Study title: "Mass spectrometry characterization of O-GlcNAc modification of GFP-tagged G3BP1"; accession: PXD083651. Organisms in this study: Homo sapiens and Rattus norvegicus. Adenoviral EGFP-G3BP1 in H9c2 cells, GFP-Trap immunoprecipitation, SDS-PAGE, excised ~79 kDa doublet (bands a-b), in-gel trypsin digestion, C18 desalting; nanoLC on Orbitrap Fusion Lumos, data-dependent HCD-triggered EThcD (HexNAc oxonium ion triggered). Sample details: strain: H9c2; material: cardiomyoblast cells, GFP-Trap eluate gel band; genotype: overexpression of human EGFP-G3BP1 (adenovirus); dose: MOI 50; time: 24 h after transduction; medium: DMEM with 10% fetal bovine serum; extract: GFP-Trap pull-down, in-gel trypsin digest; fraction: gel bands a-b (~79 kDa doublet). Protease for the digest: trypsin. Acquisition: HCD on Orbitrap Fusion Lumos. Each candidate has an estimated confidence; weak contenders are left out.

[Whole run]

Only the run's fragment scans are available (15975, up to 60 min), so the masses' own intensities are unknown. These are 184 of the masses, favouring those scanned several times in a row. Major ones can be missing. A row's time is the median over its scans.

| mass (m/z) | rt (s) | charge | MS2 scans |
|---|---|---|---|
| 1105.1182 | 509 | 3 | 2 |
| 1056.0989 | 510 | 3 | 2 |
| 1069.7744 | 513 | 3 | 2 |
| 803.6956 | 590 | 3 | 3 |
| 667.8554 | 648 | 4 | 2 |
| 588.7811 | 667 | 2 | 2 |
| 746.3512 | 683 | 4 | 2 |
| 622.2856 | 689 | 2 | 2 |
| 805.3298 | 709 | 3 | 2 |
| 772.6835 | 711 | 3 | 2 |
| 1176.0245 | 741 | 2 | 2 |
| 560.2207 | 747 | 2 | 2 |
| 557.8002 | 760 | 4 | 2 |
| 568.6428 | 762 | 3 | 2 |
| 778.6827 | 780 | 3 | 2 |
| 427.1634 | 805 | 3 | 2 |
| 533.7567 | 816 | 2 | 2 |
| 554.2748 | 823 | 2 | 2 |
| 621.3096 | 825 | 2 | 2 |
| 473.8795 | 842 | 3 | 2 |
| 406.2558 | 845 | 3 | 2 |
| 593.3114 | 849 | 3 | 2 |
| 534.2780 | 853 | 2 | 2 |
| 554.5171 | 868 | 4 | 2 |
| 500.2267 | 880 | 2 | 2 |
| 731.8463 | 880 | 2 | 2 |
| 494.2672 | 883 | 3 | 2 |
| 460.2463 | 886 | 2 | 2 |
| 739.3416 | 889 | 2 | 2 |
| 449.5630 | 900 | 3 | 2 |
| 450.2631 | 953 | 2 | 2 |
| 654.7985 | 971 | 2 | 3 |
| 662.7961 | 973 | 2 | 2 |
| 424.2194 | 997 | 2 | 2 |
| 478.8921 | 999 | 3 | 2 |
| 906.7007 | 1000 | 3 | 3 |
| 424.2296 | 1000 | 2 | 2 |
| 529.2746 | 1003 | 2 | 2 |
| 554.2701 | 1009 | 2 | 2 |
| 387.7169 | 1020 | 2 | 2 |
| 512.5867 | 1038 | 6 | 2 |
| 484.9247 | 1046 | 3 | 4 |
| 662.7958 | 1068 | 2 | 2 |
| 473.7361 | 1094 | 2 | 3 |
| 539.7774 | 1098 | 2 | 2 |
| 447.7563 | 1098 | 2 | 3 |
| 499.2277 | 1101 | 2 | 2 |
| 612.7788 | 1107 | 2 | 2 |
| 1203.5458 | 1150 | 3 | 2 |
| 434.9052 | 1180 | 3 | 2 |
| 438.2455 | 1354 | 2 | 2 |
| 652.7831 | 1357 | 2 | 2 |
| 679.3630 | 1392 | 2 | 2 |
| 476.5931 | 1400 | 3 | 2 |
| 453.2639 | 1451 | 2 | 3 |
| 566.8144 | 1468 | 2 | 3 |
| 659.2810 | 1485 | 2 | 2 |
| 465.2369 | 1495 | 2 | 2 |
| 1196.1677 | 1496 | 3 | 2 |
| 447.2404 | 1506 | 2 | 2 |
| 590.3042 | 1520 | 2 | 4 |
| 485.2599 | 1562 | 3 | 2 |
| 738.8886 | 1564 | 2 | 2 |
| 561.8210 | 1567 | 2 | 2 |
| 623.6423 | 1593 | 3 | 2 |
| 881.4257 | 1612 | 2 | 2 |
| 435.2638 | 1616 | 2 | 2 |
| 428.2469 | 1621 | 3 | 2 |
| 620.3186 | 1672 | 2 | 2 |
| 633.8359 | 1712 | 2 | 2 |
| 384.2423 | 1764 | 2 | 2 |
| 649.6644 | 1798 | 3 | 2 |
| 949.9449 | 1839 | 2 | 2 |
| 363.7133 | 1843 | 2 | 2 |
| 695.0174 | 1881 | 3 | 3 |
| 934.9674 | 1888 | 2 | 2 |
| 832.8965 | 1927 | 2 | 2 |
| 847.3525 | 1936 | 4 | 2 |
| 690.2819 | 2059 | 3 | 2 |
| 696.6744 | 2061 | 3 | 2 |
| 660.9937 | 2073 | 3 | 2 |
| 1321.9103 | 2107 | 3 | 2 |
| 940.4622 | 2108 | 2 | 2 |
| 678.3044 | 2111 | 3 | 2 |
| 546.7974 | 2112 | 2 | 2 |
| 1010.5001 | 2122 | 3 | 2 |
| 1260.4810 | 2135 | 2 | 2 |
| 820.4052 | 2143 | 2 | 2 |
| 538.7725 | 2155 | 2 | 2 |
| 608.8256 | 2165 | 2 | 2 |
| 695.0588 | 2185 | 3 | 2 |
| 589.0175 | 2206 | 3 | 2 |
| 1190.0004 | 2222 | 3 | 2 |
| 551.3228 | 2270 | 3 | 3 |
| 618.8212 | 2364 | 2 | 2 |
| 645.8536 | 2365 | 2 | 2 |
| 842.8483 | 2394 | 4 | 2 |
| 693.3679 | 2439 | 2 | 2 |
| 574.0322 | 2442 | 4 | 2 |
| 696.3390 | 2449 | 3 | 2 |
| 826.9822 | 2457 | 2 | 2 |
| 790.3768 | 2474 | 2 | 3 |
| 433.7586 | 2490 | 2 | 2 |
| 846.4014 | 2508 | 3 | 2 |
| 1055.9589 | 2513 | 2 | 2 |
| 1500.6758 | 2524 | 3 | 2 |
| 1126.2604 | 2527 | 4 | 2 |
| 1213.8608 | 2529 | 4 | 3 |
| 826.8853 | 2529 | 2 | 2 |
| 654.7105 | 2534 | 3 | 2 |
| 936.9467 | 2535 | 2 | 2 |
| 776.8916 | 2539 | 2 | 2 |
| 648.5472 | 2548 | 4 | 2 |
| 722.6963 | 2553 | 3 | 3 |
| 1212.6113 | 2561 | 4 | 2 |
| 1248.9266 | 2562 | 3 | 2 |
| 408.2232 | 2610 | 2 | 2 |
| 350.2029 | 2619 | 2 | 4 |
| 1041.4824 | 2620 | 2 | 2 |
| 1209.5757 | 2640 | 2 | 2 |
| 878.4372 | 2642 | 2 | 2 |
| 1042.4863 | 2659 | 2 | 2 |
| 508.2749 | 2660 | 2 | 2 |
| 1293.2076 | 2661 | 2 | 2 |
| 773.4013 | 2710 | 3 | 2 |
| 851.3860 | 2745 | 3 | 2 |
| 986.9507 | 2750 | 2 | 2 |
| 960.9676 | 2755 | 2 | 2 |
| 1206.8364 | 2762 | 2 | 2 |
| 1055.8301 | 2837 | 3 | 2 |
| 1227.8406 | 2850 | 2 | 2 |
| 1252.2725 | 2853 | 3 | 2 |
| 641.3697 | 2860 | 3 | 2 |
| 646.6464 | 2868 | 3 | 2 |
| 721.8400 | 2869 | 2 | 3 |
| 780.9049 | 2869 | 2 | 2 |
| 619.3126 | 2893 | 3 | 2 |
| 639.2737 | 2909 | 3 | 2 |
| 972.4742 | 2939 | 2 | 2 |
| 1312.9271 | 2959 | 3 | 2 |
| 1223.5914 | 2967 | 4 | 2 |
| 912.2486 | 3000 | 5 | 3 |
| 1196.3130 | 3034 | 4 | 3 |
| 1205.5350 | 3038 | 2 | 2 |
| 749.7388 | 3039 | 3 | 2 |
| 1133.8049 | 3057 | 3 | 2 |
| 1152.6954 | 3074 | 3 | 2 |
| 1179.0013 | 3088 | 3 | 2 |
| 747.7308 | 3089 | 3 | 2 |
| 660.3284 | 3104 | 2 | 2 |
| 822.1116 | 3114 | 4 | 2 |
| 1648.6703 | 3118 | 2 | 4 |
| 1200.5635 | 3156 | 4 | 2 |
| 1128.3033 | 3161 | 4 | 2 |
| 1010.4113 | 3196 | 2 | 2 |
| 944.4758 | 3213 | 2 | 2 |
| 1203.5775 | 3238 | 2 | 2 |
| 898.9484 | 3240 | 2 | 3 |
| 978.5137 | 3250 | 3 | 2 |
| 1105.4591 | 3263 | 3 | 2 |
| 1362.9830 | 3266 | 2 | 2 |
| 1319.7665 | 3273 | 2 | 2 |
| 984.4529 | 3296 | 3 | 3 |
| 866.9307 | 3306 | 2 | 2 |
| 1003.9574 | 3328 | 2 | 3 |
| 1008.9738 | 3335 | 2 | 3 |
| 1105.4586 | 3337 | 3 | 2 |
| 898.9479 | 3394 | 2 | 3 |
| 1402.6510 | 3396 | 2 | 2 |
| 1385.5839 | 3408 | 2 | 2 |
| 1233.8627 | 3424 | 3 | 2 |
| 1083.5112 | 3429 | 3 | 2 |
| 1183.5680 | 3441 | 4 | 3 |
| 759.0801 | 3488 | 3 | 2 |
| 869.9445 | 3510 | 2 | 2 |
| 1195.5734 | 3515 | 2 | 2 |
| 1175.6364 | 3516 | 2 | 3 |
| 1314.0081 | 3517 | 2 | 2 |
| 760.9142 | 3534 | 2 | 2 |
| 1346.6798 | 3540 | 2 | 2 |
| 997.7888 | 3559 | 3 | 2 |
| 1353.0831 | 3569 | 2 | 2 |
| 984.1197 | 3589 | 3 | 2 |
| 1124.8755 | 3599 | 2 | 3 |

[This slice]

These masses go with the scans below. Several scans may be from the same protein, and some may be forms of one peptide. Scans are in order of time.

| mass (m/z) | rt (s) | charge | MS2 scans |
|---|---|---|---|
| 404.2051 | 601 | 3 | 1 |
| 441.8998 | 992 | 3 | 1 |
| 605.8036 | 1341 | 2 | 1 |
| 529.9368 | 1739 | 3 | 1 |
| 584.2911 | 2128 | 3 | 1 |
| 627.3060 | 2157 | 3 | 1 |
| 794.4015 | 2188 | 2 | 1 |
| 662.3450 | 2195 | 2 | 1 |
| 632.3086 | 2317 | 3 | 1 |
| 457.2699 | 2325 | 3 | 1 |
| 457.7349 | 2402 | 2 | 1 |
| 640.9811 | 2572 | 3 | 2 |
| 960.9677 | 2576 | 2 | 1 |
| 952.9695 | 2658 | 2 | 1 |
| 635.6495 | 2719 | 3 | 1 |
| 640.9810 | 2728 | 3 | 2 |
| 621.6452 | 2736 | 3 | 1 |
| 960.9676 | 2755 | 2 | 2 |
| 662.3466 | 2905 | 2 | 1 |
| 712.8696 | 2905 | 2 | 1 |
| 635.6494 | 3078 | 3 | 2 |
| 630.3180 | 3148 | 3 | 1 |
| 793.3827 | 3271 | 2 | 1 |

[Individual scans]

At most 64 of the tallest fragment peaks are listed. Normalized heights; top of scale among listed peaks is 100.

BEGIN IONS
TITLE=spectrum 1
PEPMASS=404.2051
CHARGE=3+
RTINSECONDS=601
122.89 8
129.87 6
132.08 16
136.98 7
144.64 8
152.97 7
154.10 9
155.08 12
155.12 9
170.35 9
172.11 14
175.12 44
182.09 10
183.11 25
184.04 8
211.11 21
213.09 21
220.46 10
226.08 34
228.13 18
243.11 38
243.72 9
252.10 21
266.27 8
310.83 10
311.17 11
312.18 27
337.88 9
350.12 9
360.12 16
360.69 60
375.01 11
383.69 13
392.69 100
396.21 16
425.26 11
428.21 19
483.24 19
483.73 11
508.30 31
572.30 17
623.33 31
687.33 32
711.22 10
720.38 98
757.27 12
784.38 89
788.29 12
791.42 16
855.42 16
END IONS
Possible identities:
  LNQAPDM[Oxidation]LHR (0.99)
Ion assignments: 175.12 is y1 | 312.18 is y2 | 425.26 is y3 | 572.30 is y4 | 687.33 is y5 | 784.38 is y6 | 392.69 is y6++ | 855.42 is y7 | 428.21 is y7++ | 228.13 is b2 | 508.30 is y4-CH4SO | 623.33 is y5-CH4SO | 720.38 is y6-CH4SO | 360.69 is y6-CH4SO++ | 383.69 is y6-H2O++ | 791.42 is y7-CH4SO | 396.21 is y7-CH4SO++ | 483.24 is y8-H2O++ | 483.73 is y8-NH3++ | 211.11 is b2-NH3 | 213.09 is int(PD) | 243.11 is int(NQ) | 360.12 is int(PDM[Oxidation])

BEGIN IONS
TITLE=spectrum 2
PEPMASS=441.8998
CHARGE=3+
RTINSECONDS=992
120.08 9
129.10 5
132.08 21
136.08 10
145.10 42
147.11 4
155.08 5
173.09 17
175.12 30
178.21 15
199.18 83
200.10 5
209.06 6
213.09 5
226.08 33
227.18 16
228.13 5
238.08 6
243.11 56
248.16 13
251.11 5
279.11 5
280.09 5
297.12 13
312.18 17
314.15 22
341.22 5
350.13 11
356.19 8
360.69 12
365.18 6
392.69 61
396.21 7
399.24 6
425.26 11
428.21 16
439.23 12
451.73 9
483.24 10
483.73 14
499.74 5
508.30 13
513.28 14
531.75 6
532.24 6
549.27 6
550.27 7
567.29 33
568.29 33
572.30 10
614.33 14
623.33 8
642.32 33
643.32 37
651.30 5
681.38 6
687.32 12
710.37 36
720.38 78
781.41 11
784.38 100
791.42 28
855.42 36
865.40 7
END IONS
Against scan 1, this peptide measures about 113.08 Da heavier. Shared peaks include that scan's y2, y3, y4, y5, y6, y6++, y7 and y7++. Shifted by that mass: that scan's b2 to 341.22 (b3 here).
Possible identities:
  LLNQAPDM[Oxidation]LHR (0.99)
Ion assignments: 175.12 is y1 | 312.18 is y2 | 425.26 is y3 | 572.30 is y4 | 687.32 is y5 | 784.38 is y6 | 392.69 is y6++ | 855.42 is y7 | 428.21 is y7++ | 227.18 is b2 | 341.22 is b3 | 623.33 is y5-CH4SO | 720.38 is y6-CH4SO | 360.69 is y6-CH4SO++ | 791.42 is y7-CH4SO | 396.21 is y7-CH4SO++ | 483.24 is y8-H2O++ | 483.73 is y8-NH3++ | 199.18 is a2 | 314.15 is int(NQA) | 356.19 is int(LNQ)

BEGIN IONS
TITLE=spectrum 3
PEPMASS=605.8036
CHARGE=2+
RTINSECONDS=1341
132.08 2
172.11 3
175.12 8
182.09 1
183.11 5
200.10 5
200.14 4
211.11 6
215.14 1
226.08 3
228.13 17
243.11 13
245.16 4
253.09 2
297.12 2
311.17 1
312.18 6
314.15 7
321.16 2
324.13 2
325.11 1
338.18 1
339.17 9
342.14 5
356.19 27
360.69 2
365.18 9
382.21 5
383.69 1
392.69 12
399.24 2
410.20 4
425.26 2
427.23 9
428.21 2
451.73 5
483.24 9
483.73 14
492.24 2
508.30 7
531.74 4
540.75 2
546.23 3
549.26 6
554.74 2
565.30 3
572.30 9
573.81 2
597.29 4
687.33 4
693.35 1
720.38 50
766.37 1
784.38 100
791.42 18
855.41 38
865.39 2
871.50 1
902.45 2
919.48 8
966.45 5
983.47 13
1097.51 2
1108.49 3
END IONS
The same neutral mass as scan 1, in a different charge state, but 12 min later. The peaks in common include that scan's y2, y3, y4, y5, y6, y6++, y7 and y7++.
Possible identities:
  LNQAPDM[Oxidation]LHR (0.99)
Ion assignments: 175.12 is y1 | 312.18 is y2 | 425.26 is y3 | 572.30 is y4 | 687.33 is y5 | 784.38 is y6 | 392.69 is y6++ | 855.41 is y7 | 428.21 is y7++ | 983.47 is y8 | 492.24 is y8++ | 1097.51 is y9 | 549.26 is y9++ | 228.13 is b2 | 356.19 is b3 | 427.23 is b4 | 508.30 is y4-CH4SO | 720.38 is y6-CH4SO | 766.37 is y6-H2O | 360.69 is y6-CH4SO++ | 383.69 is y6-H2O++ | 791.42 is y7-CH4SO | 919.48 is y8-CH4SO | 966.45 is y8-NH3 | 483.24 is y8-H2O++ | 483.73 is y8-NH3++ | 540.75 is y9-NH3++ | 211.11 is b2-NH3 | 338.18 is b3-H2O | 339.17 is b3-NH3 | 410.20 is b4-NH3 | 200.14 is a2 | 399.24 is a4 | 573.81 is precursor-CH4SO++ | 597.29 is precursor-NH3++ | 172.11 is int(QA-CO) | 200.10 is int(QA) | 243.11 is int(NQ) | 314.15 is int(NQA)

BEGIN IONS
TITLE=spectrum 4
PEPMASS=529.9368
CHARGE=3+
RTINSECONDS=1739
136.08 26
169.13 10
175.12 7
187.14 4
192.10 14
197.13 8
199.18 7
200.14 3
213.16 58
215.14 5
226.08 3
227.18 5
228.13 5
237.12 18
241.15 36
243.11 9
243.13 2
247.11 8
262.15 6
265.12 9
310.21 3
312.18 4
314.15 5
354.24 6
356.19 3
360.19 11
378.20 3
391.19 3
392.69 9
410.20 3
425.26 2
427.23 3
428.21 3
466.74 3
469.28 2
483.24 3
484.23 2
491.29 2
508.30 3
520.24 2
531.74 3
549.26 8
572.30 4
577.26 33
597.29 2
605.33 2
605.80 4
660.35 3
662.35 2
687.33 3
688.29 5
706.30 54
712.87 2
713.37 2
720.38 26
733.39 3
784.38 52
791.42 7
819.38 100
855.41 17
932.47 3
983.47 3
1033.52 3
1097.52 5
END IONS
Compared with scan 2, the neutral mass is about 264.11 Da heavier. Shared peaks include scan 2's y2, y3, y4, y5, y6, y6++, y7 and y7++. Moved by the same mass: that scan's b2 to 491.29 (b4 here), b3 to 605.33 (b5 here).
Possible identities:
  YTLLNQAPDM[Oxidation]LHR (0.99)
Ion assignments: 175.12 is y1 | 312.18 is y2 | 425.26 is y3 | 572.30 is y4 | 687.33 is y5 | 784.38 is y6 | 392.69 is y6++ | 855.41 is y7 | 428.21 is y7++ | 983.47 is y8 | 1097.52 is y9 | 549.26 is y9++ | 605.80 is y10++ | 662.35 is y11++ | 712.87 is y12++ | 265.12 is b2 | 378.20 is b3 | 491.29 is b4 | 605.33 is b5 | 733.39 is b6 | 508.30 is y4-CH4SO | 720.38 is y6-CH4SO | 791.42 is y7-CH4SO | 483.24 is y8-H2O++ | 1033.52 is y9-CH4SO | 597.29 is y10-NH3++ | 247.11 is b2-H2O | 360.19 is b3-H2O | 237.12 is a2 | 314.15 is int(NQA) | 356.19 is int(LNQ) | 427.23 is int(LNQA) | 469.28 is int(LLNQ) | 136.08 is imm(Y) | 713.37 is y12++ 13C

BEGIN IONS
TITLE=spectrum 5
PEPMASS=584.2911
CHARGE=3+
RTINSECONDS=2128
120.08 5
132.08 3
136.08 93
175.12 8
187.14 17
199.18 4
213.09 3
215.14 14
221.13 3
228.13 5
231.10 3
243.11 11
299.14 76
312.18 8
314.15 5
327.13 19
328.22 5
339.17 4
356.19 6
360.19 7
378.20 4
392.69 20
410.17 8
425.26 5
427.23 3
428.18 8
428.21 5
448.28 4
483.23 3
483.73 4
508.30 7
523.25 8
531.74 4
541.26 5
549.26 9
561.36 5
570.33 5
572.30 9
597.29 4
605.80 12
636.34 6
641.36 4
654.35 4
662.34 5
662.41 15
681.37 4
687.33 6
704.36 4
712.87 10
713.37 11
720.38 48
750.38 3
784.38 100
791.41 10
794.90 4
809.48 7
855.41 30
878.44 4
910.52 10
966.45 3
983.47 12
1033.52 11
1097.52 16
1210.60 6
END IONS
Compared with scan 4, this peptide measures about 163.06 Da heavier. The peaks in common include that scan's y7, y7++, y8, y9, y9++, y10++, y11++ and y12++. Shifted by that mass: scan 4's b2 to 428.18 (b3 here), b3 to 541.26 (b4 here), b4 to 654.35 (b5 here).
Possible identities:
  YYTLLNQAPDM[Oxidation]LHR (0.99)
Ion assignments: 175.12 is y1 | 312.18 is y2 | 425.26 is y3 | 572.30 is y4 | 687.33 is y5 | 784.38 is y6 | 392.69 is y6++ | 855.41 is y7 | 428.21 is y7++ | 983.47 is y8 | 1097.52 is y9 | 549.26 is y9++ | 1210.60 is y10 | 605.80 is y10++ | 662.34 is y11++ | 712.87 is y12++ | 327.13 is b2 | 428.18 is b3 | 541.26 is b4 | 654.35 is b5 | 508.30 is y4-CH4SO | 720.38 is y6-CH4SO | 791.41 is y7-CH4SO | 966.45 is y8-NH3 | 483.23 is y8-H2O++ | 483.73 is y8-NH3++ | 1033.52 is y9-CH4SO | 597.29 is y10-NH3++ | 704.36 is y12-NH3++ | 410.17 is b3-H2O | 523.25 is b4-H2O | 636.34 is b5-H2O | 750.38 is b6-H2O | 878.44 is b7-H2O | 299.14 is a2 | 187.14 is int(TL-CO) | 213.09 is int(PD) | 215.14 is int(TL) | 228.13 is int(LN) | 243.11 is int(NQ) | 314.15 is int(NQA) | 328.22 is int(TLL) | 356.19 is int(LNQ) | 360.19 is int(YTL-H2O) | 378.20 is int(YTL) | 427.23 is int(LNQA) | 136.08 is imm(Y) | 713.37 is y12++ 13C

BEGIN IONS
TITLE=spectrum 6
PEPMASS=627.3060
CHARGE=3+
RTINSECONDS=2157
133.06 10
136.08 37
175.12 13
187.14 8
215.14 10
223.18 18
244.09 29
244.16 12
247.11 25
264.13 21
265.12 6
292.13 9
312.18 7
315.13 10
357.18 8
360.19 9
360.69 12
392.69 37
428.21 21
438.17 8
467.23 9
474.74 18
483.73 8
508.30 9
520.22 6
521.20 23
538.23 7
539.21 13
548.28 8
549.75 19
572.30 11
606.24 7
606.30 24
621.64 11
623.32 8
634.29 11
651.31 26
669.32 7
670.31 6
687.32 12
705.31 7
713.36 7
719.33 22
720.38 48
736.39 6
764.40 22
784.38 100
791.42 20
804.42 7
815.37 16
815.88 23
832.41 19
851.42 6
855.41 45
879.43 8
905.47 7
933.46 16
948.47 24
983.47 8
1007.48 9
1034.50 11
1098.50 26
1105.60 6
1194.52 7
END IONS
Compared with scan 5, this peptide measures about 129.04 Da heavier. Recurring here: that scan's y2, y4, y5, y6, y6++, y7, y7++ and y8.
Possible identities:
  QYYTLLN[Deamidated]QAPDM[Oxidation]LHR (0.95)
Ion assignments: 175.12 is y1 | 312.18 is y2 | 572.30 is y4 | 687.32 is y5 | 784.38 is y6 | 392.69 is y6++ | 855.41 is y7 | 428.21 is y7++ | 983.47 is y8 | 1098.50 is y9 | 549.75 is y9++ | 606.30 is y10++ | 713.36 is y12++ | 292.13 is b2 | 669.32 is b5 | 508.30 is y4-CH4SO | 623.32 is y5-CH4SO | 720.38 is y6-CH4SO | 360.69 is y6-CH4SO++ | 791.42 is y7-CH4SO | 483.73 is y8-NH3++ | 1034.50 is y9-CH4SO | 438.17 is b3-NH3 | 538.23 is b4-H2O | 539.21 is b4-NH3 | 651.31 is b5-H2O | 764.40 is b6-H2O | 879.43 is b7-H2O | 1007.48 is b8-H2O | 264.13 is a2 | 187.14 is int(TL-CO) | 215.14 is int(TL) | 244.09 is int(N[Deamidated]Q) | 247.11 is int(YT-H2O) | 265.12 is int(YT) | 315.13 is int(N[Deamidated]QA) | 357.18 is int(LN[Deamidated]Q) | 136.08 is imm(Y)

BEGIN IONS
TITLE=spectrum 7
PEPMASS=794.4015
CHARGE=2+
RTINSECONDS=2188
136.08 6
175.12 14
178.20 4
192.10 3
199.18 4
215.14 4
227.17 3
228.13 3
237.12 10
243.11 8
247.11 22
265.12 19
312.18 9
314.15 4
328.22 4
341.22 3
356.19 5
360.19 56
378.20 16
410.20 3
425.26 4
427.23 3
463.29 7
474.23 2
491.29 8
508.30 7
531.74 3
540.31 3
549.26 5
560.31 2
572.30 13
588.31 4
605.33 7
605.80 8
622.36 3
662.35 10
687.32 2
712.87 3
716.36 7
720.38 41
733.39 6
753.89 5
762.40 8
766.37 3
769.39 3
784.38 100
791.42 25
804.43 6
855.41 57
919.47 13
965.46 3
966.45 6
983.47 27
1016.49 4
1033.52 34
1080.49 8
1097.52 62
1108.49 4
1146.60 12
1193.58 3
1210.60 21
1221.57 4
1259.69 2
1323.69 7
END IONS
The same neutral mass as scan 4, at another charge, but 7 min later. Recurring here: that scan's y6, y7, y8, y9, y9++, y10++, y11++ and y12++.
Possible identities:
  YTLLNQAPDM[Oxidation]LHR (0.99)
Ion assignments: 175.12 is y1 | 312.18 is y2 | 425.26 is y3 | 572.30 is y4 | 687.32 is y5 | 784.38 is y6 | 855.41 is y7 | 983.47 is y8 | 1097.52 is y9 | 549.26 is y9++ | 1210.60 is y10 | 605.80 is y10++ | 1323.69 is y11 | 662.35 is y11++ | 712.87 is y12++ | 265.12 is b2 | 378.20 is b3 | 491.29 is b4 | 605.33 is b5 | 733.39 is b6 | 804.43 is b7 | 508.30 is y4-CH4SO | 720.38 is y6-CH4SO | 766.37 is y6-H2O | 791.42 is y7-CH4SO | 919.47 is y8-CH4SO | 965.46 is y8-H2O | 966.45 is y8-NH3 | 1033.52 is y9-CH4SO | 1080.49 is y9-NH3 | 1146.60 is y10-CH4SO | 1193.58 is y10-NH3 | 1259.69 is y11-CH4SO | 247.11 is b2-H2O | 360.19 is b3-H2O | 588.31 is b5-NH3 | 716.36 is b6-NH3 | 237.12 is a2 | 463.29 is a4 | 762.40 is precursor-CH4SO++ | 199.18 is int(LL-CO) | 215.14 is int(TL) | 227.17 is int(LL) | 228.13 is int(LN) | 243.11 is int(NQ) | 314.15 is int(NQA) | 328.22 is int(TLL) | 341.22 is int(LLN) | 356.19 is int(LNQ) | 427.23 is int(LNQA) | 136.08 is imm(Y)

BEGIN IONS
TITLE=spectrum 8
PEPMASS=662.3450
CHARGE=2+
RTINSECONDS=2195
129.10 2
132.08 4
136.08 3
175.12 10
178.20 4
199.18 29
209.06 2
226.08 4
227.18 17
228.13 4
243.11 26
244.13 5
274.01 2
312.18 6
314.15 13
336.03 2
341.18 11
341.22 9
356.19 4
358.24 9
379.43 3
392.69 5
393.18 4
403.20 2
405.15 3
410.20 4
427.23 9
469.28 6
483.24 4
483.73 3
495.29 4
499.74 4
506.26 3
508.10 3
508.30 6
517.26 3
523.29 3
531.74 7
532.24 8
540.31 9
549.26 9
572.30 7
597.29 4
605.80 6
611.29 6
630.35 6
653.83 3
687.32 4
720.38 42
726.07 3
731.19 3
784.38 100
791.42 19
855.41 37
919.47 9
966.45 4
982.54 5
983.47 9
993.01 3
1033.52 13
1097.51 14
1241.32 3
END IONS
Same neutral mass as scan 2, in a different charge state, but 20 min later. The peaks in common include that scan's b3, y1, y2, y4, y5, y6, y6++ and y7.
Possible identities:
  LLNQAPDM[Oxidation]LHR (0.99)
Ion assignments: 175.12 is y1 | 312.18 is y2 | 572.30 is y4 | 687.32 is y5 | 784.38 is y6 | 392.69 is y6++ | 855.41 is y7 | 983.47 is y8 | 1097.51 is y9 | 549.26 is y9++ | 605.80 is y10++ | 227.18 is b2 | 341.22 is b3 | 469.28 is b4 | 540.31 is b5 | 508.30 is y4-CH4SO | 720.38 is y6-CH4SO | 791.42 is y7-CH4SO | 919.47 is y8-CH4SO | 966.45 is y8-NH3 | 483.24 is y8-H2O++ | 483.73 is y8-NH3++ | 1033.52 is y9-CH4SO | 517.26 is y9-CH4SO++ | 597.29 is y10-NH3++ | 523.29 is b5-NH3 | 199.18 is a2 | 630.35 is precursor-CH4SO++ | 653.83 is precursor-NH3++ | 228.13 is int(LN) | 243.11 is int(NQ) | 314.15 is int(NQA) | 356.19 is int(LNQ) | 427.23 is int(LNQA)

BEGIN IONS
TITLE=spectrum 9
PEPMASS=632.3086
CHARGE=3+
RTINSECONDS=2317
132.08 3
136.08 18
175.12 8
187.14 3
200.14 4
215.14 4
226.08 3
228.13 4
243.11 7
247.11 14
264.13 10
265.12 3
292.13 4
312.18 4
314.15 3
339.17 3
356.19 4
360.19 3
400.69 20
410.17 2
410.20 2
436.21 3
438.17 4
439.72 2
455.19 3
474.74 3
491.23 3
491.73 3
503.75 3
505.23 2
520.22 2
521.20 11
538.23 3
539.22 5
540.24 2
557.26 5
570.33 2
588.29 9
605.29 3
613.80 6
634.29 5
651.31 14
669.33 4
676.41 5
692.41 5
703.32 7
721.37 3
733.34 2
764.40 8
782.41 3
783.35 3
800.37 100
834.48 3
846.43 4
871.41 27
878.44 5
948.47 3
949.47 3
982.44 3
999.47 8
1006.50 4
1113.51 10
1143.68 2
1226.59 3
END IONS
Compared with scan 6, the neutral mass is about 15.01 Da heavier. Shared peaks include scan 6's b2, b5, y1 and y2. Moved by the same mass, divided by the ion's charge: that scan's y9 to 1113.51, y9++ to 557.26, y10++ to 613.80.
Possible identities:
  QYYTLLNQAPDM[Dioxidation]LHR (0.90)
Ion assignments: 175.12 is y1 | 312.18 is y2 | 588.29 is y4 | 703.32 is y5 | 800.37 is y6 | 400.69 is y6++ | 871.41 is y7 | 436.21 is y7++ | 999.47 is y8 | 1113.51 is y9 | 557.26 is y9++ | 1226.59 is y10 | 613.80 is y10++ | 292.13 is b2 | 455.19 is b3 | 669.33 is b5 | 782.41 is b6 | 783.35 is y6-NH3 | 982.44 is y8-NH3 | 491.23 is y8-H2O++ | 491.73 is y8-NH3++ | 605.29 is y10-NH3++ | 438.17 is b3-NH3 | 538.23 is b4-H2O | 539.22 is b4-NH3 | 651.31 is b5-H2O | 764.40 is b6-H2O | 878.44 is b7-H2O | 1006.50 is b8-H2O | 264.13 is a2 | 187.14 is int(TL-CO) | 200.14 is int(LN-CO) | 215.14 is int(TL) | 228.13 is int(LN) | 243.11 is int(NQ) | 247.11 is int(YT-H2O) | 265.12 is int(YT) | 314.15 is int(NQA) | 356.19 is int(LNQ) | 136.08 is imm(Y)

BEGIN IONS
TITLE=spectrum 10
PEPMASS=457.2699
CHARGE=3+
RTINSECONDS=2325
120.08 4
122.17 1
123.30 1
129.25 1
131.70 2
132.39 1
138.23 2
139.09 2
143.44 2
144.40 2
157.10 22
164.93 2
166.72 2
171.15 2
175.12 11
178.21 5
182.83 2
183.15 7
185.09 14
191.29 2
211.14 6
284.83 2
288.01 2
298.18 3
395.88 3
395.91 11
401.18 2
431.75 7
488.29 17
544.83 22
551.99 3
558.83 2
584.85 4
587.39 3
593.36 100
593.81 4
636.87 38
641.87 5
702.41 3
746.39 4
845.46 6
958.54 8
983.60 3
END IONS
Possible identities:
  PSPLLVGREFVR (0.99)
Ion assignments: 175.12 is y1 | 431.75 is y7++ | 488.29 is y8++ | 544.83 is y9++ | 593.36 is y10++ | 395.91 is y10+++ | 636.87 is y11++ | 185.09 is b2 | 746.39 is y6-NH3 | 845.46 is y7-NH3 | 958.54 is y8-NH3 | 584.85 is y10-NH3++ | 157.10 is a2 | 183.15 is int(PL-CO) | 211.14 is int(PL) | 298.18 is int(SPL) | 120.08 is imm(F)

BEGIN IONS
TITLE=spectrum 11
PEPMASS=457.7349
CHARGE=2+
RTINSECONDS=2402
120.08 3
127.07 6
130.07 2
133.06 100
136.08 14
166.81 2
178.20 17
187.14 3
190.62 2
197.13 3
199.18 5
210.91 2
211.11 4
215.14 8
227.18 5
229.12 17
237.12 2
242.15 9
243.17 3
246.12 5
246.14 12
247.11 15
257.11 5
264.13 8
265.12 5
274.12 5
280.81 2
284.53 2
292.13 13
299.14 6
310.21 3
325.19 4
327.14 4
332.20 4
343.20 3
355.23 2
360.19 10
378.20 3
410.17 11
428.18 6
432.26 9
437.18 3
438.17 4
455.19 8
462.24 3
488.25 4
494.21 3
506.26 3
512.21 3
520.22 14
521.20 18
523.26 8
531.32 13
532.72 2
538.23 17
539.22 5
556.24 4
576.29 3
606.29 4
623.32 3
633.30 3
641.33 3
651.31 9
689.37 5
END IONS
Compared with scan 9, the neutral mass is about 980.45 Da lighter. The peaks in common include scan 9's b2 and b3. Shifted by that mass: scan 9's y9 to 133.06 (y1 here), y10 to 246.14 (y2 here).
Possible identities:
  QYYTLLN (0.98)
Ion assignments: 133.06 is y1 | 246.14 is y2 | 292.13 is b2 | 455.19 is b3 | 556.24 is b4 | 229.12 is y2-NH3 | 274.12 is b2-H2O | 437.18 is b3-H2O | 438.17 is b3-NH3 | 538.23 is b4-H2O | 539.22 is b4-NH3 | 651.31 is b5-H2O | 264.13 is a2 | 187.14 is int(TL-CO) | 197.13 is int(TL-H2O) | 199.18 is int(LL-CO) | 215.14 is int(TL) | 227.18 is int(LL) | 237.12 is int(YT-CO) | 247.11 is int(YT-H2O) | 265.12 is int(YT) | 299.14 is int(YY-CO) | 327.14 is int(YY) | 360.19 is int(YTL-H2O) | 378.20 is int(YTL) | 410.17 is int(YYT-H2O) | 428.18 is int(YYT) | 136.08 is imm(Y)

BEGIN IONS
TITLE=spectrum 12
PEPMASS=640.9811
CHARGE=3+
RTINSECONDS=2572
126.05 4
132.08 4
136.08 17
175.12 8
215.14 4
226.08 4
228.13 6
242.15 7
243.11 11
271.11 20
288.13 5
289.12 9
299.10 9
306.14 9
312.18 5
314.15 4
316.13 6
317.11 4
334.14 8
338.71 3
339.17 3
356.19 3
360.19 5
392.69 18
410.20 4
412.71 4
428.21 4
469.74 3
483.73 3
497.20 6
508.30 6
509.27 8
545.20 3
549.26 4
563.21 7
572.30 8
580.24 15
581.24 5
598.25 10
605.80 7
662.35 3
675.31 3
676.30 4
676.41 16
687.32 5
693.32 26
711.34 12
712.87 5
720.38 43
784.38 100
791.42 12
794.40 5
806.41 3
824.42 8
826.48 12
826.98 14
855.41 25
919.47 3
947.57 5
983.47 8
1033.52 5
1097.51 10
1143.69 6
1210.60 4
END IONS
Relative to scan 6, the neutral mass is about 41.03 Da heavier. Shared peaks include that scan's y2, y4, y5, y6, y6++, y7, y7++ and y8.
Possible identities:
  [Acetyl]-QYYTLLNQAPDM[Oxidation]LHR (0.85)
Ion assignments: 175.12 is y1 | 312.18 is y2 | 572.30 is y4 | 687.32 is y5 | 784.38 is y6 | 392.69 is y6++ | 855.41 is y7 | 428.21 is y7++ | 983.47 is y8 | 1097.51 is y9 | 549.26 is y9++ | 1210.60 is y10 | 605.80 is y10++ | 662.35 is y11++ | 712.87 is y12++ | 794.40 is y13++ | 334.14 is b2 | 497.20 is b3 | 598.25 is b4 | 711.34 is b5 | 824.42 is b6 | 508.30 is y4-CH4SO | 720.38 is y6-CH4SO | 791.42 is y7-CH4SO | 919.47 is y8-CH4SO | 483.73 is y8-NH3++ | 1033.52 is y9-CH4SO | 316.13 is b2-H2O | 317.11 is b2-NH3 | 580.24 is b4-H2O | 693.32 is b5-H2O | 806.41 is b6-H2O | 306.14 is a2 | 215.14 is int(TL) | 228.13 is int(LN) | 243.11 is int(NQ) | 314.15 is int(NQA) | 356.19 is int(LNQ) | 136.08 is imm(Y)

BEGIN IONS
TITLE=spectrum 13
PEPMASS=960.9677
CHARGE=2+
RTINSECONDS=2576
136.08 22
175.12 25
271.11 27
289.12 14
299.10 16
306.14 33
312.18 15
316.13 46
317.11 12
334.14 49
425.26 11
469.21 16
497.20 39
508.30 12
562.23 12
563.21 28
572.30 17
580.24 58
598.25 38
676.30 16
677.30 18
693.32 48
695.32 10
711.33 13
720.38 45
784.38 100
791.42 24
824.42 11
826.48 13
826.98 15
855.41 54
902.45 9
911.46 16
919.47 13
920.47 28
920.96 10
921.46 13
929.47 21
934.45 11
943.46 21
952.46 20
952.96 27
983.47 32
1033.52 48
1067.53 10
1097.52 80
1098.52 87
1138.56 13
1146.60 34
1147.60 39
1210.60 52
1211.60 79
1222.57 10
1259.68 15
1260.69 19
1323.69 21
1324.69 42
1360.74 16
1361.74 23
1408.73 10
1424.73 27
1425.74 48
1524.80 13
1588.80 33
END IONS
Same neutral mass as scan 12, at another charge and at about the same time. Shared peaks include scan 12's y1, y2, y4, y6, y7, y8, y9 and y10.
Possible identities:
  [Acetyl]-QYYTLLNQAPDM[Oxidation]LHR (0.90)
Ion assignments: 175.12 is y1 | 312.18 is y2 | 425.26 is y3 | 572.30 is y4 | 784.38 is y6 | 855.41 is y7 | 983.47 is y8 | 1097.52 is y9 | 1210.60 is y10 | 1323.69 is y11 | 1424.73 is y12 | 334.14 is b2 | 497.20 is b3 | 598.25 is b4 | 711.33 is b5 | 824.42 is b6 | 508.30 is y4-CH4SO | 720.38 is y6-CH4SO | 791.42 is y7-CH4SO | 919.47 is y8-CH4SO | 1033.52 is y9-CH4SO | 1146.60 is y10-CH4SO | 1259.68 is y11-CH4SO | 1360.74 is y12-CH4SO | 316.13 is b2-H2O | 317.11 is b2-NH3 | 580.24 is b4-H2O | 693.32 is b5-H2O | 306.14 is a2 | 469.21 is a3 | 952.46 is precursor-NH3++ | 136.08 is imm(Y) | 952.96 is precursor-NH3++ 13C | 1098.52 is y9 13C | 1147.60 is y10-CH4SO 13C | 1260.69 is y11-CH4SO 13C | 1361.74 is y12-CH4SO 13C

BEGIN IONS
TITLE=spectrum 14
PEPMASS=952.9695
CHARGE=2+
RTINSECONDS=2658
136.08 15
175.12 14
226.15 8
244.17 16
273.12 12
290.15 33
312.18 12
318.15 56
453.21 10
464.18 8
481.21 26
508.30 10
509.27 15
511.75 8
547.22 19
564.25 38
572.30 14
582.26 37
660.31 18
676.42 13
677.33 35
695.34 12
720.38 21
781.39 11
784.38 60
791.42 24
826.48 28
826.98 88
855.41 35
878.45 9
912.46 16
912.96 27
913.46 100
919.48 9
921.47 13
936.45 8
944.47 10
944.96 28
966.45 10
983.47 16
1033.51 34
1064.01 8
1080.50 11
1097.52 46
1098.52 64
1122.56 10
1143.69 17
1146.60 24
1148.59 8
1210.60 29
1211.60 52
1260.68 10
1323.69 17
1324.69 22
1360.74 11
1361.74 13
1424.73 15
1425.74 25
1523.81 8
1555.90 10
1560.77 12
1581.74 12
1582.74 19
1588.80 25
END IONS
Compared with scan 13, this peptide measures about 16.00 Da lighter. Shared peaks include that scan's y4, y6, y7, y8, y9, y10, y11 and y12. Shifted by that mass: scan 13's b2 to 318.15, b3 to 481.21, b4 to 582.26, b5 to 695.34.
Possible identities:
  [Delta:H(2)C(2)]-QYYTLLNQAPDM[Oxidation]LHR (0.90)
Ion assignments: 175.12 is y1 | 312.18 is y2 | 572.30 is y4 | 784.38 is y6 | 855.41 is y7 | 983.47 is y8 | 1097.52 is y9 | 1210.60 is y10 | 1323.69 is y11 | 1424.73 is y12 | 318.15 is b2 | 481.21 is b3 | 582.26 is b4 | 695.34 is b5 | 508.30 is y4-CH4SO | 720.38 is y6-CH4SO | 791.42 is y7-CH4SO | 919.48 is y8-CH4SO | 966.45 is y8-NH3 | 1033.51 is y9-CH4SO | 1080.50 is y9-NH3 | 1146.60 is y10-CH4SO | 1360.74 is y12-CH4SO | 1523.81 is y13-CH4SO | 464.18 is b3-NH3 | 564.25 is b4-H2O | 677.33 is b5-H2O | 290.15 is a2 | 453.21 is a3 | 944.47 is precursor-NH3++ | 136.08 is imm(Y) | 1324.69 is y11 13C | 1361.74 is y12-CH4SO 13C | 1425.74 is y12 13C

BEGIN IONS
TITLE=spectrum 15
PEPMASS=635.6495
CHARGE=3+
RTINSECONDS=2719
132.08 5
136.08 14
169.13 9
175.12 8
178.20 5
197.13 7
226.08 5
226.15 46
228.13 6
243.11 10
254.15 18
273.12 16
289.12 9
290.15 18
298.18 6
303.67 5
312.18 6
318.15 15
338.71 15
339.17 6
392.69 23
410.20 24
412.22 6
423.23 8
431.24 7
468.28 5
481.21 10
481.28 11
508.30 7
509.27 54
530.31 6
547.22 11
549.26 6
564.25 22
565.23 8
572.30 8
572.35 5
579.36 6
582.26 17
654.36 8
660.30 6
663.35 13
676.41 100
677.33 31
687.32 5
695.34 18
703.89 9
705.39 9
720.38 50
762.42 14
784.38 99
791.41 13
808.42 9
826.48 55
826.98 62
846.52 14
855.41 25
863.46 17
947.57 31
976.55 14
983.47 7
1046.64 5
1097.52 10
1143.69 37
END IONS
The same neutral mass as scan 14, in a different charge state. Shared peaks include scan 14's b5, y1, y2, y4, y6, y7, y8 and y9.
Possible identities:
  [Delta:H(2)C(2)]-QYYTLLNQAPDM[Oxidation]LHR (0.90)
Ion assignments: 175.12 is y1 | 312.18 is y2 | 572.30 is y4 | 687.32 is y5 | 784.38 is y6 | 392.69 is y6++ | 855.41 is y7 | 983.47 is y8 | 1097.52 is y9 | 549.26 is y9++ | 318.15 is b2 | 481.21 is b3 | 582.26 is b4 | 695.34 is b5 | 808.42 is b6 | 508.30 is y4-CH4SO | 720.38 is y6-CH4SO | 791.41 is y7-CH4SO | 564.25 is b4-H2O | 565.23 is b4-NH3 | 677.33 is b5-H2O | 290.15 is a2 | 136.08 is imm(Y)

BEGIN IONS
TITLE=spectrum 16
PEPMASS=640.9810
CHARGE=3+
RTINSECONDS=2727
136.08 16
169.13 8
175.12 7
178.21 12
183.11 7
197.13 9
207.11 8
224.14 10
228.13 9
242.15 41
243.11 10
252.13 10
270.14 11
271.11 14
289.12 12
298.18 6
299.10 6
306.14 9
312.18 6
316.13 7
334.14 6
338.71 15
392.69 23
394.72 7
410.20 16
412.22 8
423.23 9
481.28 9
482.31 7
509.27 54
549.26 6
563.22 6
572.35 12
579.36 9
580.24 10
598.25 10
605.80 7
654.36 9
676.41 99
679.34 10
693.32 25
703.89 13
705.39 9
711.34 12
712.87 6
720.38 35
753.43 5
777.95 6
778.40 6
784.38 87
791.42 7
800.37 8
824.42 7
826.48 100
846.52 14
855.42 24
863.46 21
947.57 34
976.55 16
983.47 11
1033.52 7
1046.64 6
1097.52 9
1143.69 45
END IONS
The same precursor as scan 12, but 3 min later. Recurring here: scan 12's y6, y6++, y7, y8, y9, y9++, y10++ and y12++.
Possible identities:
  [Acetyl]-QYYTLLNQAPDM[Oxidation]LHR (0.85)
Ion assignments: 175.12 is y1 | 312.18 is y2 | 784.38 is y6 | 392.69 is y6++ | 855.42 is y7 | 983.47 is y8 | 1097.52 is y9 | 549.26 is y9++ | 605.80 is y10++ | 712.87 is y12++ | 334.14 is b2 | 598.25 is b4 | 711.34 is b5 | 824.42 is b6 | 720.38 is y6-CH4SO | 791.42 is y7-CH4SO | 1033.52 is y9-CH4SO | 316.13 is b2-H2O | 580.24 is b4-H2O | 693.32 is b5-H2O | 306.14 is a2 | 136.08 is imm(Y)

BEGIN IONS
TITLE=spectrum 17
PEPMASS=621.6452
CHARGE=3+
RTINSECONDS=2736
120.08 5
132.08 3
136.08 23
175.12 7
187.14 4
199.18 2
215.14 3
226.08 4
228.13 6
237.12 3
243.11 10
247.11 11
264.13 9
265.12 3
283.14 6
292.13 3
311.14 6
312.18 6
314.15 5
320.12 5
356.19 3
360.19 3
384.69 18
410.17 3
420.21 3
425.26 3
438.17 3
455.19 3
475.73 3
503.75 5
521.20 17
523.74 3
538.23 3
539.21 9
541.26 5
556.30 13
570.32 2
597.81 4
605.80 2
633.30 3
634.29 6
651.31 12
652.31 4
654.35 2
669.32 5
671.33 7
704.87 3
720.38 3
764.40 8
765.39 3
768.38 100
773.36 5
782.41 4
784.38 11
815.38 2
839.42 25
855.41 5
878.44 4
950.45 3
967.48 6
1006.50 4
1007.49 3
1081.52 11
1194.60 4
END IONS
Relative to scan 9, the neutral mass is about 31.99 Da lighter. Recurring here: that scan's b2, b3, b5, b6, y1 and y2. Shifted by that mass, divided by the ion's charge: scan 9's y4 to 556.30, y5 to 671.33, y6 to 768.38, y6++ to 384.69, y7 to 839.42.
Possible identities:
  QYYTLLNQAPDMLHR (0.99)
Ion assignments: 175.12 is y1 | 312.18 is y2 | 425.26 is y3 | 556.30 is y4 | 671.33 is y5 | 768.38 is y6 | 384.69 is y6++ | 839.42 is y7 | 420.21 is y7++ | 967.48 is y8 | 1081.52 is y9 | 541.26 is y9++ | 1194.60 is y10 | 597.81 is y10++ | 654.35 is y11++ | 704.87 is y12++ | 292.13 is b2 | 455.19 is b3 | 669.32 is b5 | 782.41 is b6 | 950.45 is y8-NH3 | 475.73 is y8-NH3++ | 438.17 is b3-NH3 | 538.23 is b4-H2O | 539.21 is b4-NH3 | 651.31 is b5-H2O | 764.40 is b6-H2O | 878.44 is b7-H2O | 1006.50 is b8-H2O | 1007.49 is b8-NH3 | 264.13 is a2 | 187.14 is int(TL-CO) | 215.14 is int(TL) | 228.13 is int(LN) | 237.12 is int(YT-CO) | 243.11 is int(NQ) | 247.11 is int(YT-H2O) | 265.12 is int(YT) | 314.15 is int(NQA) | 356.19 is int(LNQ) | 136.08 is imm(Y)

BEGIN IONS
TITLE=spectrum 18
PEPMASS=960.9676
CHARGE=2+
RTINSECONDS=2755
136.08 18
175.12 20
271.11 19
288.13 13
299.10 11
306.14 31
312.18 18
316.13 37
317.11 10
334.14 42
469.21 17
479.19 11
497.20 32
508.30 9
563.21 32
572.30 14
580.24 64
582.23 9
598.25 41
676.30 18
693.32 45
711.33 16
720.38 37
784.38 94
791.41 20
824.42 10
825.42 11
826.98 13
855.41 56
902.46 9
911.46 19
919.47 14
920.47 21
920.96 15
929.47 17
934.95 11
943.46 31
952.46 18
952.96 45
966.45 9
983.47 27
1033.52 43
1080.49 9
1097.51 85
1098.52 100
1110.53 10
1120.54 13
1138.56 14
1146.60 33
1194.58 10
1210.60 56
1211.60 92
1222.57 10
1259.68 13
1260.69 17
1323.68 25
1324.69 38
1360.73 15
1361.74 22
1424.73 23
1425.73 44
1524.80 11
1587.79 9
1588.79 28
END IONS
Same precursor as scan 13, but 3 min later. Recurring here: scan 13's y4, y6, y7, y8, y9, y10, y11 and y12.
Possible identities:
  [Acetyl]-QYYTLLNQAPDM[Oxidation]LHR (0.80)
Ion assignments: 175.12 is y1 | 312.18 is y2 | 572.30 is y4 | 784.38 is y6 | 855.41 is y7 | 983.47 is y8 | 1097.51 is y9 | 1210.60 is y10 | 1323.68 is y11 | 1424.73 is y12 | 1587.79 is y13 | 334.14 is b2 | 497.20 is b3 | 598.25 is b4 | 711.33 is b5 | 824.42 is b6 | 508.30 is y4-CH4SO | 720.38 is y6-CH4SO | 791.41 is y7-CH4SO | 919.47 is y8-CH4SO | 966.45 is y8-NH3 | 1033.52 is y9-CH4SO | 1080.49 is y9-NH3 | 1146.60 is y10-CH4SO | 1259.68 is y11-CH4SO | 1360.73 is y12-CH4SO | 316.13 is b2-H2O | 317.11 is b2-NH3 | 479.19 is b3-H2O | 580.24 is b4-H2O | 693.32 is b5-H2O | 1120.54 is b9-NH3 | 306.14 is a2 | 469.21 is a3 | 952.46 is precursor-NH3++ | 136.08 is imm(Y) | 1098.52 is y9 13C | 1260.69 is y11-CH4SO 13C | 1324.69 is y11 13C | 1361.74 is y12-CH4SO 13C

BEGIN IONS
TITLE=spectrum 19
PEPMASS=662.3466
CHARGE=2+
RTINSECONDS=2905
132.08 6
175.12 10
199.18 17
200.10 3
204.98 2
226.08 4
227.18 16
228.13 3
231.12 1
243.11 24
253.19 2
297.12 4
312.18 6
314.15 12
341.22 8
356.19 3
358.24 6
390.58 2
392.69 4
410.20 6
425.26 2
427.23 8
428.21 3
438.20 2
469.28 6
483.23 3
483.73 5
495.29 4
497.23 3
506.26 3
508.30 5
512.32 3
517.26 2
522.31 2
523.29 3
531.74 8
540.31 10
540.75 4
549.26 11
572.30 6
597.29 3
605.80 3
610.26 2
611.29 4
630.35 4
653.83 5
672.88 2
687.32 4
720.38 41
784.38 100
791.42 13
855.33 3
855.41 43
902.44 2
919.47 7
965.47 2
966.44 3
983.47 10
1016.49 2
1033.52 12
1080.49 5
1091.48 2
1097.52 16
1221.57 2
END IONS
The same neutral mass as scan 2, in a different charge state, but 32 min later. The peaks in common include that scan's y2, y3, y4, y5, y6, y6++, y7 and y7++.
Possible identities:
  LLNQAPDM[Oxidation]LHR (0.99)
Ion assignments: 175.12 is y1 | 312.18 is y2 | 425.26 is y3 | 572.30 is y4 | 687.32 is y5 | 784.38 is y6 | 392.69 is y6++ | 855.41 is y7 | 428.21 is y7++ | 983.47 is y8 | 1097.52 is y9 | 549.26 is y9++ | 605.80 is y10++ | 227.18 is b2 | 341.22 is b3 | 469.28 is b4 | 540.31 is b5 | 508.30 is y4-CH4SO | 720.38 is y6-CH4SO | 791.42 is y7-CH4SO | 919.47 is y8-CH4SO | 965.47 is y8-H2O | 966.44 is y8-NH3 | 483.23 is y8-H2O++ | 483.73 is y8-NH3++ | 1033.52 is y9-CH4SO | 1080.49 is y9-NH3 | 517.26 is y9-CH4SO++ | 540.75 is y9-NH3++ | 597.29 is y10-NH3++ | 522.31 is b5-H2O | 523.29 is b5-NH3 | 199.18 is a2 | 512.32 is a5 | 630.35 is precursor-CH4SO++ | 653.83 is precursor-NH3++ | 200.10 is int(QA) | 228.13 is int(LN) | 243.11 is int(NQ) | 314.15 is int(NQA) | 356.19 is int(LNQ) | 427.23 is int(LNQA) | 610.26 is int(PDM[Oxidation]LH)

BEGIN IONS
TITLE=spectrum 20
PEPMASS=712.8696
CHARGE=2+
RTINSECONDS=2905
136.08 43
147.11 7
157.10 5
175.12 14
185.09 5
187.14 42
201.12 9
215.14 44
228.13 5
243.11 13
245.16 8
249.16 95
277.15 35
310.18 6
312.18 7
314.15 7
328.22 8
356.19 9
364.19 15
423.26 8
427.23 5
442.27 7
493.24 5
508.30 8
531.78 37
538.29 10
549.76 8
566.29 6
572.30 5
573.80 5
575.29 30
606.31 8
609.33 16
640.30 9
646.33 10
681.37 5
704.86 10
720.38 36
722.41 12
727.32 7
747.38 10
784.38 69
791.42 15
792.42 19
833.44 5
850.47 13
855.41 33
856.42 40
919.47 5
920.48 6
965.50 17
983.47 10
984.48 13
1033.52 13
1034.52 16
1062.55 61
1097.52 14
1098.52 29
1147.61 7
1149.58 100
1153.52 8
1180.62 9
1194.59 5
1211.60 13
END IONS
Against scan 19, the neutral mass is about 101.05 Da heavier. Recurring here: that scan's y1, y2, y4, y6, y7, y8 and y9. Moved by the same mass: scan 19's b2 to 328.22 (b3 here), b3 to 442.27 (b4 here).
Possible identities:
  TLLNQAPDM[Oxidation]LHR (0.99)
Ion assignments: 175.12 is y1 | 312.18 is y2 | 572.30 is y4 | 784.38 is y6 | 855.41 is y7 | 983.47 is y8 | 1097.52 is y9 | 215.14 is b2 | 328.22 is b3 | 442.27 is b4 | 508.30 is y4-CH4SO | 720.38 is y6-CH4SO | 791.42 is y7-CH4SO | 919.47 is y8-CH4SO | 1033.52 is y9-CH4SO | 187.14 is a2 | 314.15 is int(NQA) | 356.19 is int(LNQ) | 427.23 is int(LNQA) | 920.48 is y8-CH4SO 13C | 984.48 is y8 13C | 1034.52 is y9-CH4SO 13C

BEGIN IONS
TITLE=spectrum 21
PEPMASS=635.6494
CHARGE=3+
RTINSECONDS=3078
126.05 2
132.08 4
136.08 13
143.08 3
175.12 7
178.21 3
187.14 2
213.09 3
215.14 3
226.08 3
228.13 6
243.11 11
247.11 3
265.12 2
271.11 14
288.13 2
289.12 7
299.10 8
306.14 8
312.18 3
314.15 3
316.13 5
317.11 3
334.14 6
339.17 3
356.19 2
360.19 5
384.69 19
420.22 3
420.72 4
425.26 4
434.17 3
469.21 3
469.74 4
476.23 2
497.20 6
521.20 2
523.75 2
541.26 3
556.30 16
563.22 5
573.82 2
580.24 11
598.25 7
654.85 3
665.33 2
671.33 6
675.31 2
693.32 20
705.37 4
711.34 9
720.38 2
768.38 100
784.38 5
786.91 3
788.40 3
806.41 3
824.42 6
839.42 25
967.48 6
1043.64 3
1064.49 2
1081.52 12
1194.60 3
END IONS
Against scan 13, the neutral mass is about 15.99 Da lighter. The peaks in common include scan 13's b2, b3, b4, b5, b6, y1, y2 and y3. Moved by the same mass: that scan's y4 to 556.30, y6 to 768.38, y7 to 839.42, y8 to 967.48, y9 to 1081.52.
Possible identities:
  [Acetyl]-QYYTLLNQAPDMLHR (0.90)
Ion assignments: 175.12 is y1 | 312.18 is y2 | 425.26 is y3 | 556.30 is y4 | 671.33 is y5 | 768.38 is y6 | 384.69 is y6++ | 839.42 is y7 | 420.22 is y7++ | 967.48 is y8 | 1081.52 is y9 | 541.26 is y9++ | 1194.60 is y10 | 334.14 is b2 | 497.20 is b3 | 598.25 is b4 | 711.34 is b5 | 824.42 is b6 | 1064.49 is y9-NH3 | 316.13 is b2-H2O | 317.11 is b2-NH3 | 580.24 is b4-H2O | 693.32 is b5-H2O | 806.41 is b6-H2O | 143.08 is a1 | 306.14 is a2 | 469.21 is a3 | 187.14 is int(TL-CO) | 213.09 is int(PD) | 215.14 is int(TL) | 228.13 is int(LN) | 243.11 is int(NQ) | 247.11 is int(YT-H2O) | 265.12 is int(YT) | 314.15 is int(NQA) | 356.19 is int(LNQ) | 136.08 is imm(Y)

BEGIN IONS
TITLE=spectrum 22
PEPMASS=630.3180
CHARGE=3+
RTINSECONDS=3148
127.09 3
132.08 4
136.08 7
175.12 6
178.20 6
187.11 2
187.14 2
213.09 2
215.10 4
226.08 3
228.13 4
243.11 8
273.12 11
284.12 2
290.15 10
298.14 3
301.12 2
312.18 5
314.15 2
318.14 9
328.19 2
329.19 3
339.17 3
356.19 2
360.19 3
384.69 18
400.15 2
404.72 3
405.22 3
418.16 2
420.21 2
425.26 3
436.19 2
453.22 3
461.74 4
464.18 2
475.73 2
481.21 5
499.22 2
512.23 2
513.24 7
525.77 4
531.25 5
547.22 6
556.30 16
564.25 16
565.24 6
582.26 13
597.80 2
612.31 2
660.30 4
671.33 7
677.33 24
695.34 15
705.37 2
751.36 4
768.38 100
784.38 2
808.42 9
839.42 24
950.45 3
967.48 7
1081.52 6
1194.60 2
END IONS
Compared with scan 14, the neutral mass is about 15.99 Da lighter. Shared peaks include scan 14's b2, b3, b4, b5, y1 and y2. Moved by the same mass: scan 14's y4 to 556.30, y6 to 768.38, y7 to 839.42, y8 to 967.48, y9 to 1081.52.
Possible identities:
  [Delta:H(2)C(2)]-QYYTLLNQAPDMLHR (0.90)
Ion assignments: 175.12 is y1 | 312.18 is y2 | 425.26 is y3 | 556.30 is y4 | 671.33 is y5 | 768.38 is y6 | 384.69 is y6++ | 839.42 is y7 | 420.21 is y7++ | 967.48 is y8 | 1081.52 is y9 | 1194.60 is y10 | 597.80 is y10++ | 318.14 is b2 | 481.21 is b3 | 582.26 is b4 | 695.34 is b5 | 808.42 is b6 | 751.36 is y6-NH3 | 950.45 is y8-NH3 | 475.73 is y8-NH3++ | 301.12 is b2-NH3 | 464.18 is b3-NH3 | 564.25 is b4-H2O | 677.33 is b5-H2O | 127.09 is a1 | 290.15 is a2 | 213.09 is int(PD) | 228.13 is int(LN) | 243.11 is int(NQ) | 284.12 is int(APD) | 314.15 is int(NQA) | 356.19 is int(LNQ) | 136.08 is imm(Y)

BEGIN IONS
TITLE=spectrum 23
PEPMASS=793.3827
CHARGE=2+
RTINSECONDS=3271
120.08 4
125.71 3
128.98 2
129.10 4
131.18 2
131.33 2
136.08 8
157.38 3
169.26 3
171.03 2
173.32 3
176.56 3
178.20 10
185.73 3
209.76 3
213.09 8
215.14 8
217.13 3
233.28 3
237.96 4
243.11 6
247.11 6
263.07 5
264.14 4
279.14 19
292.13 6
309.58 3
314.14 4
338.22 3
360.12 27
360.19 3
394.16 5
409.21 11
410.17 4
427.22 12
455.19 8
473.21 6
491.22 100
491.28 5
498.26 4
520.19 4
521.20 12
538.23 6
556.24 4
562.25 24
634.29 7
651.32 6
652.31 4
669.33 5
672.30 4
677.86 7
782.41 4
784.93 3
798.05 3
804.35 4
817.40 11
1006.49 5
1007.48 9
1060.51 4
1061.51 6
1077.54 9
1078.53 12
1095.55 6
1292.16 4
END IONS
Relative to scan 17, the neutral mass is about 277.16 Da lighter. Shared peaks include that scan's b2, b3, b5 and b6. Moved by the same mass: scan 17's y4 to 279.14 (y2 here), y5 to 394.16 (y3 here), y6 to 491.22 (y4 here), y7 to 562.25 (y5 here), y9 to 804.35 (y7 here).
Possible identities:
  QYYTLLNQAPDM[Oxidation]L (0.99)
Ion assignments: 279.14 is y2 | 394.16 is y3 | 491.22 is y4 | 562.25 is y5 | 804.35 is y7 | 292.13 is b2 | 455.19 is b3 | 556.24 is b4 | 669.33 is b5 | 782.41 is b6 | 1095.55 is b9 | 215.14 is y2-CH4SO | 427.22 is y4-CH4SO | 473.21 is y4-H2O | 498.26 is y5-CH4SO | 672.30 is y6-H2O | 538.23 is b4-H2O | 651.32 is b5-H2O | 1006.49 is b8-H2O | 1007.48 is b8-NH3 | 1077.54 is b9-H2O | 1078.53 is b9-NH3 | 264.14 is a2 | 213.09 is int(PD) | 243.11 is int(NQ) | 263.07 is int(DM[Oxidation]) | 314.14 is int(NQA) | 360.12 is int(PDM[Oxidation]) | 136.08 is imm(Y)

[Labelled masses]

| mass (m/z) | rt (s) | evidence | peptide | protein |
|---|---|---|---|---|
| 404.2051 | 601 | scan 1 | LNQAPDM[Oxidation]LHR | G3BP1 |
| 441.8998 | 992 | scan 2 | LLNQAPDM[Oxidation]LHR | G3BP1 |
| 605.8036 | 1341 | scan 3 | LNQAPDM[Oxidation]LHR | G3BP1 |
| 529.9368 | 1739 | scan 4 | YTLLNQAPDM[Oxidation]LHR | G3BP1 |
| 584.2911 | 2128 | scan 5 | YYTLLNQAPDM[Oxidation]LHR | G3BP1 |
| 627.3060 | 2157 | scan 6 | QYYTLLN[Deamidated]QAPDM[Oxidation]LHR | G3BP1 |
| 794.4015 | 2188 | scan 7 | YTLLNQAPDM[Oxidation]LHR | G3BP1 |
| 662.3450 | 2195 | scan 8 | LLNQAPDM[Oxidation]LHR | G3BP1 |
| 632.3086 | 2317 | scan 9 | QYYTLLNQAPDM[Dioxidation]LHR | G3BP1 |
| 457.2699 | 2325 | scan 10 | PSPLLVGREFVR | G3BP1 (or a close relative) |
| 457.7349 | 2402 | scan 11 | QYYTLLN | G3BP1 (or a close relative) |
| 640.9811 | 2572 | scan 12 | [Acetyl]-QYYTLLNQAPDM[Oxidation]LHR | G3BP1 |
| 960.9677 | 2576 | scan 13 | [Acetyl]-QYYTLLNQAPDM[Oxidation]LHR | G3BP1 |
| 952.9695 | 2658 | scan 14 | [Delta:H(2)C(2)]-QYYTLLNQAPDM[Oxidation]LHR | G3BP1 |
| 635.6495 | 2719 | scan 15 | [Delta:H(2)C(2)]-QYYTLLNQAPDM[Oxidation]LHR | G3BP1 |
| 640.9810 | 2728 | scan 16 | [Acetyl]-QYYTLLNQAPDM[Oxidation]LHR | G3BP1 |
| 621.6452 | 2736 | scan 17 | QYYTLLNQAPDMLHR | G3BP1 |
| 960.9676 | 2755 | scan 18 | [Acetyl]-QYYTLLNQAPDM[Oxidation]LHR (uncertain) | G3BP1, if the peptide is right |
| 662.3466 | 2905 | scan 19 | LLNQAPDM[Oxidation]LHR | G3BP1 |
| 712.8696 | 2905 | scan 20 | TLLNQAPDM[Oxidation]LHR | G3BP1 |
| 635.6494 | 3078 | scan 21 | [Acetyl]-QYYTLLNQAPDMLHR | G3BP1 |
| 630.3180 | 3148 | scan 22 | [Delta:H(2)C(2)]-QYYTLLNQAPDMLHR | G3BP1 |
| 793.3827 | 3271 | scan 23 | QYYTLLNQAPDM[Oxidation]L | G3BP1 |

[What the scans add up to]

- Scans 1, 2, 3, 4, 5, 6, 7, 8, 9, 10, 11, 12, 13, 14, 15, 16, 17, 19, 20, 21, 22 and 23: 9 peptides of Ras GTPase-activating protein-binding protein 1 (G3BP1, Q13283, Homo sapiens). These scans cover residues 6-32 of its 466 residues. 2 of the peptides could also come from a close relative. Scan 18 may belong here too.